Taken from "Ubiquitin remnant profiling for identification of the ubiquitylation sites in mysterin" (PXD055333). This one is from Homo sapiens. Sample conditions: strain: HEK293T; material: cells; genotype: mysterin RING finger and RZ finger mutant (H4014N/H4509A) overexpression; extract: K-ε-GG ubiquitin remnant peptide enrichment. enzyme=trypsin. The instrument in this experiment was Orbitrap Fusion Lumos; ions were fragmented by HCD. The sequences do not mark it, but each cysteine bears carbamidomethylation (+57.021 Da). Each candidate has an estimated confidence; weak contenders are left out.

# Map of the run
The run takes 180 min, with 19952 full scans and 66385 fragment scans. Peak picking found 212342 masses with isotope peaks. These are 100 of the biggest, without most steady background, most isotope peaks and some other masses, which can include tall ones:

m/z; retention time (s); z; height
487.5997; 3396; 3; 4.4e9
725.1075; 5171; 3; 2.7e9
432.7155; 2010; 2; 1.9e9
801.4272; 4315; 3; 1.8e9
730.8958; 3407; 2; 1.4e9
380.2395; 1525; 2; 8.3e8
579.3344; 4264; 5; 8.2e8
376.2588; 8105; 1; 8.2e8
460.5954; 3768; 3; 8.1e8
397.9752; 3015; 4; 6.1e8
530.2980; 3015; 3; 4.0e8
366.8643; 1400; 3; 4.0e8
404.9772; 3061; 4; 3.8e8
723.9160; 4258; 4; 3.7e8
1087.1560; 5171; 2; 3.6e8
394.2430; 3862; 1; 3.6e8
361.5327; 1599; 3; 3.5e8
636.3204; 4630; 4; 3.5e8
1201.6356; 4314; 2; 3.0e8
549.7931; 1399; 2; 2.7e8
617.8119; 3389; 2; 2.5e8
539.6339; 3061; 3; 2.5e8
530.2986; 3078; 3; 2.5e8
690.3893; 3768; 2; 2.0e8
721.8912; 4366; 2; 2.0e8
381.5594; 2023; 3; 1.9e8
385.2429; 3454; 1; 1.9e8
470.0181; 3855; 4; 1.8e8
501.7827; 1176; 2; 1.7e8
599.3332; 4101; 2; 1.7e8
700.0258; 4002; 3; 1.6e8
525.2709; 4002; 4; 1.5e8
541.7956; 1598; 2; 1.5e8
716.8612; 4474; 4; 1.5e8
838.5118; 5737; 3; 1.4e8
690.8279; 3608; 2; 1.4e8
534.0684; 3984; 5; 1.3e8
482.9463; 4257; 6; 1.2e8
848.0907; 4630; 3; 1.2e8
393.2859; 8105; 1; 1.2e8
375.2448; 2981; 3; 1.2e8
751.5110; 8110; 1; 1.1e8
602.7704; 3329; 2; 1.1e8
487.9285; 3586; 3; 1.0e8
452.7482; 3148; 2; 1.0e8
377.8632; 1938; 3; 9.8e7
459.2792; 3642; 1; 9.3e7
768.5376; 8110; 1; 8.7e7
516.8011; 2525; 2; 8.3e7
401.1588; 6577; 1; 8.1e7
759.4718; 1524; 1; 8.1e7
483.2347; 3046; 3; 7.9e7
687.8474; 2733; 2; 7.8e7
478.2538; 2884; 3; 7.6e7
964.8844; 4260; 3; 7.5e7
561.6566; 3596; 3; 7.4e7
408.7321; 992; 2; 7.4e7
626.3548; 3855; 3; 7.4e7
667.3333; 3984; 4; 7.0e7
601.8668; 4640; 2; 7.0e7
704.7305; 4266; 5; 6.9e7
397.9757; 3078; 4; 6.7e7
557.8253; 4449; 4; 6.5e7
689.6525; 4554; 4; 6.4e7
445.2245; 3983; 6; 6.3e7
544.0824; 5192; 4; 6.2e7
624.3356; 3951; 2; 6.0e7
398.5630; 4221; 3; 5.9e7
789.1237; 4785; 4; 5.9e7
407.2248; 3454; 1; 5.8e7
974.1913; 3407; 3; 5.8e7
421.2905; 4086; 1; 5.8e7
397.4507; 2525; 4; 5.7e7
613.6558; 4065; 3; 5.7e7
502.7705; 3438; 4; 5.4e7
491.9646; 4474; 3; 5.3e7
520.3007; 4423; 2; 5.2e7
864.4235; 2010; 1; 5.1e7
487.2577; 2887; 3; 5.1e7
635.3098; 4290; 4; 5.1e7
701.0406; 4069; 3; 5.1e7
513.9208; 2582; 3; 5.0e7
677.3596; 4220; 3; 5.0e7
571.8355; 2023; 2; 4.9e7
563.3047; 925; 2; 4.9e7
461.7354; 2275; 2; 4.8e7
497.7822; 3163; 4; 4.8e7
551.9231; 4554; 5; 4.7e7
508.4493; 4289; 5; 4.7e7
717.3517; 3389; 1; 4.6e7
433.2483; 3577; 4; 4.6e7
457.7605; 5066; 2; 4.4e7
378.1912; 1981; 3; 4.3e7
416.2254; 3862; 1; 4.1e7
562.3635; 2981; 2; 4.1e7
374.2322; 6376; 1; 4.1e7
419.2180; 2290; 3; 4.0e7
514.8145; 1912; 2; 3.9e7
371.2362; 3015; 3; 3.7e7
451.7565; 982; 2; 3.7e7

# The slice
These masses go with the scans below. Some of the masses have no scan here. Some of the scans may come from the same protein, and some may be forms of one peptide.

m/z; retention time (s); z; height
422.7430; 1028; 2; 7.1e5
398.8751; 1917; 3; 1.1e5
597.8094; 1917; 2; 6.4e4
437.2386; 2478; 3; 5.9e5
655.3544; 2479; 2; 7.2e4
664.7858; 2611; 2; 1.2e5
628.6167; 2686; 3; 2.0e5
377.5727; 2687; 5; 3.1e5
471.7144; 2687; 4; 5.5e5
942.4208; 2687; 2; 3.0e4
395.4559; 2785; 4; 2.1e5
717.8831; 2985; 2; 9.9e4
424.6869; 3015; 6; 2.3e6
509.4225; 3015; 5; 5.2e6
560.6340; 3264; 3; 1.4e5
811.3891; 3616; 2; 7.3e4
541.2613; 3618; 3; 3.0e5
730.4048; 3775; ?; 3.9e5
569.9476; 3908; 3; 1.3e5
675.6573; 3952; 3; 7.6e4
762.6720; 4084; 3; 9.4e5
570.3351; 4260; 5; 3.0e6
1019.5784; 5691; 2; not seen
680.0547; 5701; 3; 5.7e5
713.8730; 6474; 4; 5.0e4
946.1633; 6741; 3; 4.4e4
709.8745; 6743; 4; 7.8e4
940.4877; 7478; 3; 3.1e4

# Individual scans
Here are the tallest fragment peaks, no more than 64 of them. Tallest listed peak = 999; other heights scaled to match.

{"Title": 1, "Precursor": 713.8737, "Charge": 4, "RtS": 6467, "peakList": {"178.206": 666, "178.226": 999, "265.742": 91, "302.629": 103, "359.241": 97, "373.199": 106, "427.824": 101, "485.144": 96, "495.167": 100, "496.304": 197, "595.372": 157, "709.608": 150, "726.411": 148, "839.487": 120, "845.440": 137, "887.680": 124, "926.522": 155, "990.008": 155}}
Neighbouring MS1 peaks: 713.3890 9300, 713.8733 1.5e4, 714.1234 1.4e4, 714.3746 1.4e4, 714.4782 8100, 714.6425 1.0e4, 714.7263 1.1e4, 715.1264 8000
Suggested sequence: QFINLM(+15.99)LPMKETGLMYSIMVHALR
Reliability: 35%
Other candidates: QFINLMLPM(+15.99)KETGLMYSIMVHALR (prob. 30%); QFINLMLPMKETGLM(+15.99)YSIMVHALR (prob. 25%)
Source protein: DNA-dependent protein kinase catalytic subunit (PRKDC, P78527)
Ions assigned under the best match: 359.241 y(3), 496.304 y(4), 595.372 y(5), 709.608 p-NH3++++, 726.411 y(6), 839.487 y(7), 926.522 y(8)

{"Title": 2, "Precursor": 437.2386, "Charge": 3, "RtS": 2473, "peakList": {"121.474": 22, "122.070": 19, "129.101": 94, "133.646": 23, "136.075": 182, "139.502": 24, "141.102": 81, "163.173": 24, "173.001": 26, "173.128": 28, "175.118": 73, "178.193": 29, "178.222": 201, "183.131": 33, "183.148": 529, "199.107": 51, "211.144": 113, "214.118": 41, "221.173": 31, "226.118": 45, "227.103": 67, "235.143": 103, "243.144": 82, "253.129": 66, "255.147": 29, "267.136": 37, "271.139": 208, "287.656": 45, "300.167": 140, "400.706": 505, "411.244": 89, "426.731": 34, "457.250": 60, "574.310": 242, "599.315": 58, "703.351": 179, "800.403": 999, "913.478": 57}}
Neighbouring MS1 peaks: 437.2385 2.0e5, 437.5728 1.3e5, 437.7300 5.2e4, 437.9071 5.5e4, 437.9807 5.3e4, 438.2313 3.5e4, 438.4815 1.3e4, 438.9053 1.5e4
Suggested sequence: GK(+114.04)PLPEYHVR
Reliability: 99%
Source protein: DNA-dependent protein kinase catalytic subunit (PRKDC, P78527)
Ions assigned: 136.075 immonium Y, 175.118 y(1), 183.148 int PL-CO, 199.107 int PE-CO, 211.144 int PL, 227.103 int PE, 287.656 y(4)++, 300.167 b(2), 400.706 y(6)++, 411.244 y(3), 457.250 y(7)++, 574.310 y(4), 703.351 y(5), 800.403 y(6), 913.478 y(7)

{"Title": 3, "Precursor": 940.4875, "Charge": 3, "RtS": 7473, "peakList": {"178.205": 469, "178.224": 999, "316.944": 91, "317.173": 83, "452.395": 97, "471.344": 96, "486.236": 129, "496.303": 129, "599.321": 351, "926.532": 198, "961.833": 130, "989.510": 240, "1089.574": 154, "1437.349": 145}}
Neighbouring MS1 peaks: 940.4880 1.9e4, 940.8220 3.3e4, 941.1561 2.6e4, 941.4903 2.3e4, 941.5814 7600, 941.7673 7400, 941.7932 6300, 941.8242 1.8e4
Suggested sequence: (-17.03)-QFINLMLPMKETGLMYSIMVHALR
Reliability: 60%
Source protein: DNA-dependent protein kinase catalytic subunit (PRKDC, P78527), if the peptide is right
Ions assigned: 486.236 b(4), 496.303 y(4), 599.321 b(5), 926.532 y(8), 1089.574 y(9)

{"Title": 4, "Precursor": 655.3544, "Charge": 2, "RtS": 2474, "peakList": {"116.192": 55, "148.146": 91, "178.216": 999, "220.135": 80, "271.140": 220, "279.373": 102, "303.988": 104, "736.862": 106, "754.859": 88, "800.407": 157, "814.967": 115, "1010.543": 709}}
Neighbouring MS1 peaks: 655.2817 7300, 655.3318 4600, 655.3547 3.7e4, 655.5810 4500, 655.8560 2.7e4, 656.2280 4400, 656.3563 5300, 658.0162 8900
Suggested sequence: GK(+114.04)PLPEYHVR
Reliability: 60%
Source protein: DNA-dependent protein kinase catalytic subunit (PRKDC, P78527), if the peptide is right
Ions assigned: 800.407 y(6), 1010.543 y(8)

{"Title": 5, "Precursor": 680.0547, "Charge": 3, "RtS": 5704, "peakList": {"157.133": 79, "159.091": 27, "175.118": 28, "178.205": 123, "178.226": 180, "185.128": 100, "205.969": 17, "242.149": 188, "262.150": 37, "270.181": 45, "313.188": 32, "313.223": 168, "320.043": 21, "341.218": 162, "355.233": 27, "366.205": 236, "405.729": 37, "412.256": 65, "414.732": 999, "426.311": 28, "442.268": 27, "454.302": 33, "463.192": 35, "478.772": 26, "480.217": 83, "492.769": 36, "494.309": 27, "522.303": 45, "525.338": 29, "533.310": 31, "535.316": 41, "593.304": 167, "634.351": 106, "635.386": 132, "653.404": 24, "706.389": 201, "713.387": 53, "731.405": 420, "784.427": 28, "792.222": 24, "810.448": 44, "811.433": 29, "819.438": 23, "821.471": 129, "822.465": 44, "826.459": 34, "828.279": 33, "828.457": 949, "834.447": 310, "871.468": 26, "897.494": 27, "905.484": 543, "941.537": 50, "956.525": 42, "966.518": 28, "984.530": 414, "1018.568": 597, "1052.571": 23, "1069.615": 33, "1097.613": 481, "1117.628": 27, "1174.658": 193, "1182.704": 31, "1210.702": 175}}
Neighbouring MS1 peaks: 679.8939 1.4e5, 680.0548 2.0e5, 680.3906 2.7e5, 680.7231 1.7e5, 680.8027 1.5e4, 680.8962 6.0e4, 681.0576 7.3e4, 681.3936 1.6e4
Suggested sequence: SLAIHLWYLLPPTASISR
Reliability: 99%
Source protein: Nuclear pore complex protein Nup98-Nup96 (NUP98, P52948)
Ions assigned: 157.133 int LA-CO, 159.091 immonium W, 175.118 y(1), 185.128 int LA, 262.150 y(2), 366.205 y(7)++, 405.729 y(8)-H2O++, 414.732 y(8)++, 492.769 b(8)++, 494.309 a(5), 522.303 b(5), 634.351 y(6), 635.386 b(6), 713.387 y(7)-H2O, 731.405 y(7), 810.448 y(8)-H2O, 811.433 y(8)-NH3, 821.471 b(7), 828.457 y(8), 941.537 y(9), 966.518 b(8)-H2O, 984.530 b(8), 1069.615 a(9), 1097.613 b(9), 1182.704 a(10), 1210.702 b(10)

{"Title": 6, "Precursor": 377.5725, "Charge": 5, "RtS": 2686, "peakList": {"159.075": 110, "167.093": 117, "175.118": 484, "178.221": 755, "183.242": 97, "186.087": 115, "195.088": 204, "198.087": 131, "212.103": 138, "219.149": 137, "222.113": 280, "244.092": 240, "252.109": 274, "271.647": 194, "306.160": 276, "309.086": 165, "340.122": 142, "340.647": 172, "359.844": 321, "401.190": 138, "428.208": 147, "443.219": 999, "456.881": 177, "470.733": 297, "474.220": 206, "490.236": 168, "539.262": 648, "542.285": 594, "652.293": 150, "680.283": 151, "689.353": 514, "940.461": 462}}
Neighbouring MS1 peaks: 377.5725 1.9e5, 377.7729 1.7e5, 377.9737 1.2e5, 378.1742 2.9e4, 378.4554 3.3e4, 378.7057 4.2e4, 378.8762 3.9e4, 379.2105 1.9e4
Suggested sequence: GGAGDASSGFHGGHFVHMR
Reliability: 99%
Source protein: Heterogeneous nuclear ribonucleoprotein H3 (HNRNPH3, P31942)
Ions assigned: 159.075 int AS, 167.093 int HG-CO, 175.118 y(1), 186.087 b(3), 195.088 int HG, 222.113 y(3)++, 244.092 int AGD, 252.109 int HGG, 271.647 y(4)++, 306.160 y(2), 340.122 b(5)-H2O, 359.844 y(9)+++, 443.219 y(3), 456.881 y(12)+++, 470.733 y(8)++, 539.262 y(9)++, 542.285 y(4), 689.353 y(5), 940.461 y(8)

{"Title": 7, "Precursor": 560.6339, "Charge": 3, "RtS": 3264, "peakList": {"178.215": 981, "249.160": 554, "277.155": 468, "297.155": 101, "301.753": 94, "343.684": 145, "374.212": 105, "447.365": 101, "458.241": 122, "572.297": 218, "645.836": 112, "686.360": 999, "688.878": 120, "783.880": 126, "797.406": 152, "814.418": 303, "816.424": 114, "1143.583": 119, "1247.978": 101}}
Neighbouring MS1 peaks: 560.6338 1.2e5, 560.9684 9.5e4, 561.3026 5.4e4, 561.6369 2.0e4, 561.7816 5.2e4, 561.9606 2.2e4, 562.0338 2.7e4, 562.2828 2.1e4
Suggested sequence: YLLFSK(+114.04)QPSQAQR
Reliability: 99%
Source protein: Tetratricopeptide repeat protein 19, mitochondrial (TTC19, Q6DKK2)
Ions assigned: 249.160 a(2), 277.155 b(2), 343.684 y(6)++, 374.212 y(3), 572.297 y(9)++, 645.836 y(10)++, 686.360 y(6), 814.418 y(7), 1143.583 y(9)

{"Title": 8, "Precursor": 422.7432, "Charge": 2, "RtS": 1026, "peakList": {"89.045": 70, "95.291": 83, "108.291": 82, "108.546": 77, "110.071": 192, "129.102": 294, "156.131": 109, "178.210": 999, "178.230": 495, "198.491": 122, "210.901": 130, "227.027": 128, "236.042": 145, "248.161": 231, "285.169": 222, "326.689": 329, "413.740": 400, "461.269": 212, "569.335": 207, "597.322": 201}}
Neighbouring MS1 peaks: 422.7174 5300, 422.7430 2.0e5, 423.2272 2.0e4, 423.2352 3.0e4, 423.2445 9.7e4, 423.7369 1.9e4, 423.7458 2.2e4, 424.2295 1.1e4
Suggested sequence: no reliable match

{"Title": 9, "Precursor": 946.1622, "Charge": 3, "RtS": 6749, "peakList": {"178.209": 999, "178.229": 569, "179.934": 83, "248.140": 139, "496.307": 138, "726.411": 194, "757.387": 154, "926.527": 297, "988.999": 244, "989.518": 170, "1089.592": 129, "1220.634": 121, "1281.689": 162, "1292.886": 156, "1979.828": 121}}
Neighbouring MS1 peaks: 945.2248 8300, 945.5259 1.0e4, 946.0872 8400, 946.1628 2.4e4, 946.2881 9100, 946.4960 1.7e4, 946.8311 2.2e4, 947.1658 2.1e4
Suggested sequence: QFINLMLPMKETGLMYSIMVHALR
Reliability: 90%
Source protein: DNA-dependent protein kinase catalytic subunit (PRKDC, P78527)
Ions assigned: 248.140 a(2), 726.411 y(6), 926.527 y(8), 1089.592 y(9), 1220.634 y(10)

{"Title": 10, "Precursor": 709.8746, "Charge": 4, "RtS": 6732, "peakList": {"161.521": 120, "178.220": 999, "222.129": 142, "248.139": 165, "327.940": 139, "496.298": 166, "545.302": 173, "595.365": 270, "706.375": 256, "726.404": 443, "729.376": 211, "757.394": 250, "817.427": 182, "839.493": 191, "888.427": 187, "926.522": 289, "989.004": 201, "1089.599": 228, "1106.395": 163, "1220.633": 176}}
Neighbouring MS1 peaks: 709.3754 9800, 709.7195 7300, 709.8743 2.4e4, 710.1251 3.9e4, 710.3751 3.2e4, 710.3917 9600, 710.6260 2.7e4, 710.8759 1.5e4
Same neutral mass as scan 9, at another charge and at about the same time. Shared peaks include that scan's y(6), y(8), y(9) and y(10).
Suggested sequence: QFINLMLPMKETGLMYSIMVHALR
Reliability: 90%
Source protein: DNA-dependent protein kinase catalytic subunit (PRKDC, P78527)
Ions assigned: 248.139 a(2), 496.298 y(4), 545.302 y(9)++, 595.365 y(5), 726.404 y(6), 729.376 b(6)-H2O, 839.493 y(7), 926.522 y(8), 989.004 y(17)++, 1089.599 y(9), 1220.633 y(10)

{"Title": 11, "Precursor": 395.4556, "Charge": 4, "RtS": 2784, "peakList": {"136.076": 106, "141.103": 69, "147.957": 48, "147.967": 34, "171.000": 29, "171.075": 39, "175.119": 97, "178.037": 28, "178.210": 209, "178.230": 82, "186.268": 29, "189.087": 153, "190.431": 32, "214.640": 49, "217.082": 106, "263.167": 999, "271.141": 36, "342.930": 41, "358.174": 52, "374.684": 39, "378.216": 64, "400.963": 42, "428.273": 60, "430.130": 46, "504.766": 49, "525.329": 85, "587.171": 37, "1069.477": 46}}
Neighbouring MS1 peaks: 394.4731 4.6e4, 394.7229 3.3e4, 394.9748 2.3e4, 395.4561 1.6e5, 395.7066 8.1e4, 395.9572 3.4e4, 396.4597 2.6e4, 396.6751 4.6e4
Suggested sequence: SEIK(+114.04)GFYDPPRR
Reliability: 90%
Source protein: Heterogeneous nuclear ribonucleoprotein H3 (HNRNPH3, P31942)
Ions assigned: 136.076 immonium Y, 175.119 y(1), 189.087 a(2), 214.640 y(3)++, 217.082 b(2), 263.167 y(4)++, 428.273 y(3), 525.329 y(4)

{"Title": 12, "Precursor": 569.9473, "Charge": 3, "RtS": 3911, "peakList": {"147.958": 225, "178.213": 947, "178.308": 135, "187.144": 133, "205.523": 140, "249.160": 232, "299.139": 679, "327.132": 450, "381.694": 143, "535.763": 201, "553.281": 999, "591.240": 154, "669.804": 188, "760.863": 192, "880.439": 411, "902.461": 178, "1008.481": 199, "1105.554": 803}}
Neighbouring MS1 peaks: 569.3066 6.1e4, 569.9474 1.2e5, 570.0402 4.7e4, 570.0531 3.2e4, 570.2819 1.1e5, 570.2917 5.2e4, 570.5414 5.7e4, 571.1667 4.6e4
Suggested sequence: YYYIPQYK(+114.04)NWR
Reliability: 90%
Source protein: NADH dehydrogenase [ubiquinone] 1 alpha subcomplex assembly factor 2 (NDUFAF2, Q8N183)
Ions assigned: 299.139 a(2), 327.132 b(2), 553.281 y(7)++, 880.439 y(5), 1008.481 y(6), 1105.554 y(7)

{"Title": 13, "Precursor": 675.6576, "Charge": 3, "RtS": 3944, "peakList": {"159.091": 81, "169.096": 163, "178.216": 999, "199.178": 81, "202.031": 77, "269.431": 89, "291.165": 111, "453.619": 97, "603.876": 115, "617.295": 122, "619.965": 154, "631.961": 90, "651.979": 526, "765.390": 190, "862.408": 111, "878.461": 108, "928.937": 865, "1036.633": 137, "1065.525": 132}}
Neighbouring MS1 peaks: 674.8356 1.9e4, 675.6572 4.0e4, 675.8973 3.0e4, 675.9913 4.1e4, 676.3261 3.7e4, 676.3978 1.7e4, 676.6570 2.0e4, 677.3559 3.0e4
Suggested sequence: APPCEYKDWLTK(+114.04)MSGK
Reliability: 85%
Source protein: DNA-dependent protein kinase catalytic subunit (PRKDC, P78527)
Ions assigned: 159.091 immonium W, 169.096 b(2), 291.165 y(3), 651.979 y(15)+++, 765.390 y(6), 928.937 y(14)++

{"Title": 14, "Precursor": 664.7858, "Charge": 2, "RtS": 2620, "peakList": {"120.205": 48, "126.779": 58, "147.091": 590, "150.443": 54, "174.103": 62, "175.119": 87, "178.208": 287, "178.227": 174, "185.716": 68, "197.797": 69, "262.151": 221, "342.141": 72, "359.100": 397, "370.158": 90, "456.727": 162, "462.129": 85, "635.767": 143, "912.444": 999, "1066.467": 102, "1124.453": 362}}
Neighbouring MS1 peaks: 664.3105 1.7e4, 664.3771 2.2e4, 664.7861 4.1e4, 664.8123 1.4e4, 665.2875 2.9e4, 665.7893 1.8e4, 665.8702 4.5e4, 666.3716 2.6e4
Suggested sequence: no peptide assigned

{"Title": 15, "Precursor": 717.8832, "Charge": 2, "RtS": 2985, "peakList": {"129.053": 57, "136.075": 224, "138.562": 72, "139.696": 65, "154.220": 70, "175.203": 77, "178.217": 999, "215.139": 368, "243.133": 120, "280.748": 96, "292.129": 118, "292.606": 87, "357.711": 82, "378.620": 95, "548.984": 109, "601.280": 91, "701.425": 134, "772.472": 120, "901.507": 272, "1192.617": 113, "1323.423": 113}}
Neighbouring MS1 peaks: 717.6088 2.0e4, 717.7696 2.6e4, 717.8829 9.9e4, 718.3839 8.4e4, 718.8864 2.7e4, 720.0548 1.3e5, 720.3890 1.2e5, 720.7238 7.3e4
Suggested sequence: EIYQEALK(+114.04)QAK
Reliability: 75%
Other candidates: EIYQEALKQAK(+114.04) (prob. 15%)
Source protein: Tetratricopeptide repeat protein 19, mitochondrial (TTC19, Q6DKK2)
Ions assigned under the best match: 136.075 immonium Y, 215.139 a(2), 243.133 b(2), 701.425 y(5), 772.472 y(6), 901.507 y(7), 1192.617 y(9)

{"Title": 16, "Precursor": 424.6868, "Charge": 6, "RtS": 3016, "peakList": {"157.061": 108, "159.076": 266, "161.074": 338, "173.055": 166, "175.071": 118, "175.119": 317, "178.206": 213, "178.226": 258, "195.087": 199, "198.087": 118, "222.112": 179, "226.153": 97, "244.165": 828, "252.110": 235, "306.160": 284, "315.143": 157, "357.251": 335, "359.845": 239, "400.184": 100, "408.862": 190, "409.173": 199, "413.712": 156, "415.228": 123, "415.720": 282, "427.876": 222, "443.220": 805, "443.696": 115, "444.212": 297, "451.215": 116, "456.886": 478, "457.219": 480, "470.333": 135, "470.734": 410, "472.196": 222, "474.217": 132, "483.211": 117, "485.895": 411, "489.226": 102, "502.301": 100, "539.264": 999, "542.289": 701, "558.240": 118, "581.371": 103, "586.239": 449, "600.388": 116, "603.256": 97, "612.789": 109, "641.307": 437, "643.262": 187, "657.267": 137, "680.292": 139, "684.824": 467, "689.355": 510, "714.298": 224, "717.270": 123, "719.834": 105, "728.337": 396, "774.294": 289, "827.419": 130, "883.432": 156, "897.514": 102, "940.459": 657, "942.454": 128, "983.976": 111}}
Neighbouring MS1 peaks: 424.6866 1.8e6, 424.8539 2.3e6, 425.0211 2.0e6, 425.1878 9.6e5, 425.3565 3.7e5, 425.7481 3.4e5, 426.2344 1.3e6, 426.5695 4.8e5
Relative to scan 6, this peptide measures about 659.25 Da heavier. The peaks in common include scan 6's y(3)++, y(4), y(5), y(8), y(8)++, y(9)++, y(9)+++ and y(12)+++.
Suggested sequence: GMGGHGYGGAGDASSGFHGGHFVHMR
Reliability: 99%
Source protein: Heterogeneous nuclear ribonucleoprotein H3 (HNRNPH3, P31942)
Ions assigned: 157.061 int SS-H2O, 159.076 int AS, 161.074 a(2), 173.055 int GD, 175.071 int SS, 175.119 y(1), 195.087 int GH, 222.112 y(3)++, 252.110 int GGH, 306.160 y(2), 359.845 y(9)+++, 408.862 y(10)+++, 413.712 y(6)++, 427.876 y(11)+++, 443.220 y(3), 456.886 y(12)+++, 457.219 y(12)+++ iso1, 470.734 y(8)++, 485.895 y(13)+++, 539.264 y(9)++, 542.289 y(4), 612.789 y(10)++, 641.307 y(11)++, 684.824 y(12)++, 689.355 y(5), 717.270 b(8), 719.834 y(13)-NH3++, 728.337 y(13)++, 774.294 b(9), 883.432 y(7), 940.459 y(8)

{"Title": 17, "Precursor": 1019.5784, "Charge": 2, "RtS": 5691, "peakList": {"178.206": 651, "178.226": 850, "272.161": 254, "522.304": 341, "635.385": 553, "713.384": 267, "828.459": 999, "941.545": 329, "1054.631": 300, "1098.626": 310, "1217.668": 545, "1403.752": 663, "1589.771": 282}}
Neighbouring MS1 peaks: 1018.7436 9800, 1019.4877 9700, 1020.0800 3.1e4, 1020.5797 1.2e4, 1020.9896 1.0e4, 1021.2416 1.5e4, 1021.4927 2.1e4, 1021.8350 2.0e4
Same neutral mass as scan 5, in a different charge state and at about the same time. The peaks in common include scan 5's b(5), b(6), y(8) and y(9).
Suggested sequence: SLAIHLWYLLPPTASISR
Reliability: 90%
Source protein: Nuclear pore complex protein Nup98-Nup96 (NUP98, P52948)
Ions assigned: 272.161 b(3), 522.304 b(5), 635.385 b(6), 713.384 y(7)-H2O, 828.459 y(8), 941.545 y(9), 1054.631 y(10), 1217.668 y(11), 1403.752 y(12)

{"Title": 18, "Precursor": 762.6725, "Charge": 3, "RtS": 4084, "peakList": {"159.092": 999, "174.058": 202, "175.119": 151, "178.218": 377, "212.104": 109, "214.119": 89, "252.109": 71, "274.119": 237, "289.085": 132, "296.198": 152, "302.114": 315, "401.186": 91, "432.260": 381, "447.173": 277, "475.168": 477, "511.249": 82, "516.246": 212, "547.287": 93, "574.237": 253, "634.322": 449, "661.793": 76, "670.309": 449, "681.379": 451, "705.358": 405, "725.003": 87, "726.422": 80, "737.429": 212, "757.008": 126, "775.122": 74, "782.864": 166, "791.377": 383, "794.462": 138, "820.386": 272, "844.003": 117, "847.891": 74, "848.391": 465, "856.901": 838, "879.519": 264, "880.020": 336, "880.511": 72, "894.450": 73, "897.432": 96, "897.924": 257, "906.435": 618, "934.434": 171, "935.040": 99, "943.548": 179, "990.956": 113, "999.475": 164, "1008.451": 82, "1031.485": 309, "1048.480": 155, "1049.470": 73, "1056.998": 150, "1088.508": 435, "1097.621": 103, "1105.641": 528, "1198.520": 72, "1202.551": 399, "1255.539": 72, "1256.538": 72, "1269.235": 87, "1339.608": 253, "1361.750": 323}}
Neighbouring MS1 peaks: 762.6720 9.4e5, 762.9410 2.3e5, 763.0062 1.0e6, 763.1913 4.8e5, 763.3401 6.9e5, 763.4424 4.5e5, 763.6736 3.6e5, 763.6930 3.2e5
Suggested sequence: (+42.01)-MDWVMK(+114.04)HNGPNDASDGTVR
Reliability: 99%
Source protein: Heterogeneous nuclear ribonucleoprotein H3 (HNRNPH3, P31942)
Ions assigned: 159.092 immonium W, 174.058 b(1), 175.119 y(1), 212.104 int PN, 252.109 int HN, 274.119 int DW-CO, 289.085 b(2), 302.114 int DW, 401.186 int DWV, 432.260 y(4), 447.173 a(3), 475.168 b(3), 511.249 int MK(+114.04)H, 516.246 y(10)++, 547.287 y(5), 574.237 b(4), 634.322 y(6), 661.793 y(13)-NH3++, 670.309 y(13)++, 705.358 y(7), 757.008 p-NH3+++, 782.864 y(14)-NH3++, 791.377 y(14)++, 820.386 y(8), 847.891 y(15)-H2O++, 848.391 y(15)-NH3++, 856.901 y(15)++, 897.432 y(16)-H2O++, 897.924 y(16)-NH3++, 906.435 y(16)++, 934.434 y(9), 990.956 y(17)-NH3++, 999.475 y(17)++, 1031.485 y(10), 1048.480 y(18)-NH3++, 1056.998 y(18)++, 1088.508 y(11), 1198.520 b(8), 1202.551 y(12), 1255.539 b(9), 1256.538 b(9) iso1, 1339.608 y(13)

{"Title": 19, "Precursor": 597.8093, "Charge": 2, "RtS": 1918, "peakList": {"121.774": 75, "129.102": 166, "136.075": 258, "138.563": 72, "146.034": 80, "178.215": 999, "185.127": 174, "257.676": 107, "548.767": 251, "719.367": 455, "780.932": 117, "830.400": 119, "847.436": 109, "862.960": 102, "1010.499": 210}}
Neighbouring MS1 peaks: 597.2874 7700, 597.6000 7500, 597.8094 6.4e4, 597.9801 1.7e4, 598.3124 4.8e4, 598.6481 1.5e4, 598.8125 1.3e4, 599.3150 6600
Suggested sequence: LAYQTDNK(+114.04)K
Reliability: 90%
Source protein: Tetratricopeptide repeat protein 19, mitochondrial (TTC19, Q6DKK2)
Ions assigned: 129.102 y(1)-H2O, 136.075 immonium Y, 185.127 b(2), 719.367 y(5), 830.400 y(6)-NH3, 847.436 y(6), 1010.499 y(7)

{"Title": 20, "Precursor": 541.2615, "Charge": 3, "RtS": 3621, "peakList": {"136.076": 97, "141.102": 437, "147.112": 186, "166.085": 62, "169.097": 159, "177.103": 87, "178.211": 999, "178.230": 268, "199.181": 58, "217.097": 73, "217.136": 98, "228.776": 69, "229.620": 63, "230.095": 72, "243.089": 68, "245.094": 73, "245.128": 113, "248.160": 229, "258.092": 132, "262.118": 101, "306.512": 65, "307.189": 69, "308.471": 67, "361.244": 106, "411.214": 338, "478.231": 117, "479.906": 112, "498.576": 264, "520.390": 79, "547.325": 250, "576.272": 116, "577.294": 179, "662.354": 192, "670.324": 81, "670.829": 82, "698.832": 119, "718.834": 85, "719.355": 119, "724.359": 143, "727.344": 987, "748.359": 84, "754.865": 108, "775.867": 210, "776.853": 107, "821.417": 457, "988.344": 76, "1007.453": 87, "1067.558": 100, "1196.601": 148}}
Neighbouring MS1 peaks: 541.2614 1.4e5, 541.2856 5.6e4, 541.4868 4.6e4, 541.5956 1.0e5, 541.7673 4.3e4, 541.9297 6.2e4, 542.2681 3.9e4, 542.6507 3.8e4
Suggested sequence: APPCEYK(+114.04)DWLTK
Reliability: 99%
Source protein: DNA-dependent protein kinase catalytic subunit (PRKDC, P78527)
Ions assigned: 136.076 immonium Y, 141.102 a(2), 147.112 y(1), 169.097 b(2), 248.160 y(2), 361.244 y(3), 547.325 y(4), 662.354 y(5), 718.834 y(10)-NH3++, 727.344 y(10)++, 775.867 y(11)++, 1067.558 y(7), 1196.601 y(8)

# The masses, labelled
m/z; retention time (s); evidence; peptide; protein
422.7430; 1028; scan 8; unknown; -
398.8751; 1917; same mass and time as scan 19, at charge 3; LAYQTDNK(+114.04)K; TTC19
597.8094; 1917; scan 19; LAYQTDNK(+114.04)K; TTC19
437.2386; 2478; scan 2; GK(+114.04)PLPEYHVR; PRKDC
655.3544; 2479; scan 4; GK(+114.04)PLPEYHVR (uncertain); PRKDC, if the peptide is right
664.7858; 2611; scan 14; unknown; -
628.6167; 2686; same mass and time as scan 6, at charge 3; GGAGDASSGFHGGHFVHMR; HNRNPH3
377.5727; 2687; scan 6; GGAGDASSGFHGGHFVHMR; HNRNPH3
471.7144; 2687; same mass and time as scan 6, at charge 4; GGAGDASSGFHGGHFVHMR; HNRNPH3
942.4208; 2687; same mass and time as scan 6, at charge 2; GGAGDASSGFHGGHFVHMR; HNRNPH3
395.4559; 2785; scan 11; SEIK(+114.04)GFYDPPRR; HNRNPH3
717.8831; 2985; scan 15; EIYQEALK(+114.04)QAK (site uncertain); TTC19
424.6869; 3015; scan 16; GMGGHGYGGAGDASSGFHGGHFVHMR; HNRNPH3
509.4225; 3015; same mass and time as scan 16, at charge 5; GMGGHGYGGAGDASSGFHGGHFVHMR; HNRNPH3
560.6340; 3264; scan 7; YLLFSK(+114.04)QPSQAQR; TTC19
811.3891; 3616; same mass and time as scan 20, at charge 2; APPCEYK(+114.04)DWLTK; PRKDC
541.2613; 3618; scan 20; APPCEYK(+114.04)DWLTK; PRKDC
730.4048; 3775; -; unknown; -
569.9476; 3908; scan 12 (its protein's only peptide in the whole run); YYYIPQYK(+114.04)NWR; NDUFAF2 (rests on one peptide)
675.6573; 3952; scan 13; APPCEYKDWLTK(+114.04)MSGK; PRKDC
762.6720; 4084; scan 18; (+42.01)-MDWVMK(+114.04)HNGPNDASDGTVR; HNRNPH3
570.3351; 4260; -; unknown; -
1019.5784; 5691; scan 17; SLAIHLWYLLPPTASISR; NUP98
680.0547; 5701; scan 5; SLAIHLWYLLPPTASISR; NUP98
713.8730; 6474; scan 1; QFINLM(+15.99)LPMKETGLMYSIMVHALR (site uncertain); PRKDC
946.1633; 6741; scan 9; QFINLMLPMKETGLMYSIMVHALR; PRKDC
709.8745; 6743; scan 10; QFINLMLPMKETGLMYSIMVHALR; PRKDC
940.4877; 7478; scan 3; (-17.03)-QFINLMLPMKETGLMYSIMVHALR (uncertain); PRKDC, if the peptide is right

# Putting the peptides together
- Scans 1, 2, 9, 10, 13 and 20: 4 peptides of DNA-dependent protein kinase catalytic subunit (PRKDC, P78527). These scans cover residues 3709-3718, 3834-3849 and 3966-3989 of its 4128 residues. Scans 3 and 4 may belong here too.
- Scans 6, 11, 16 and 18: 4 peptides of Heterogeneous nuclear ribonucleoprotein H3 (HNRNPH3, P31942). These scans cover residues 1-19, 94-105 and 175-200 of its 346 residues.
- Scans 7, 15 and 19: 3 peptides of Tetratricopeptide repeat protein 19, mitochondrial (TTC19, Q6DKK2). These scans cover residues 125-133, 246-258 and 339-349 of its 380 residues.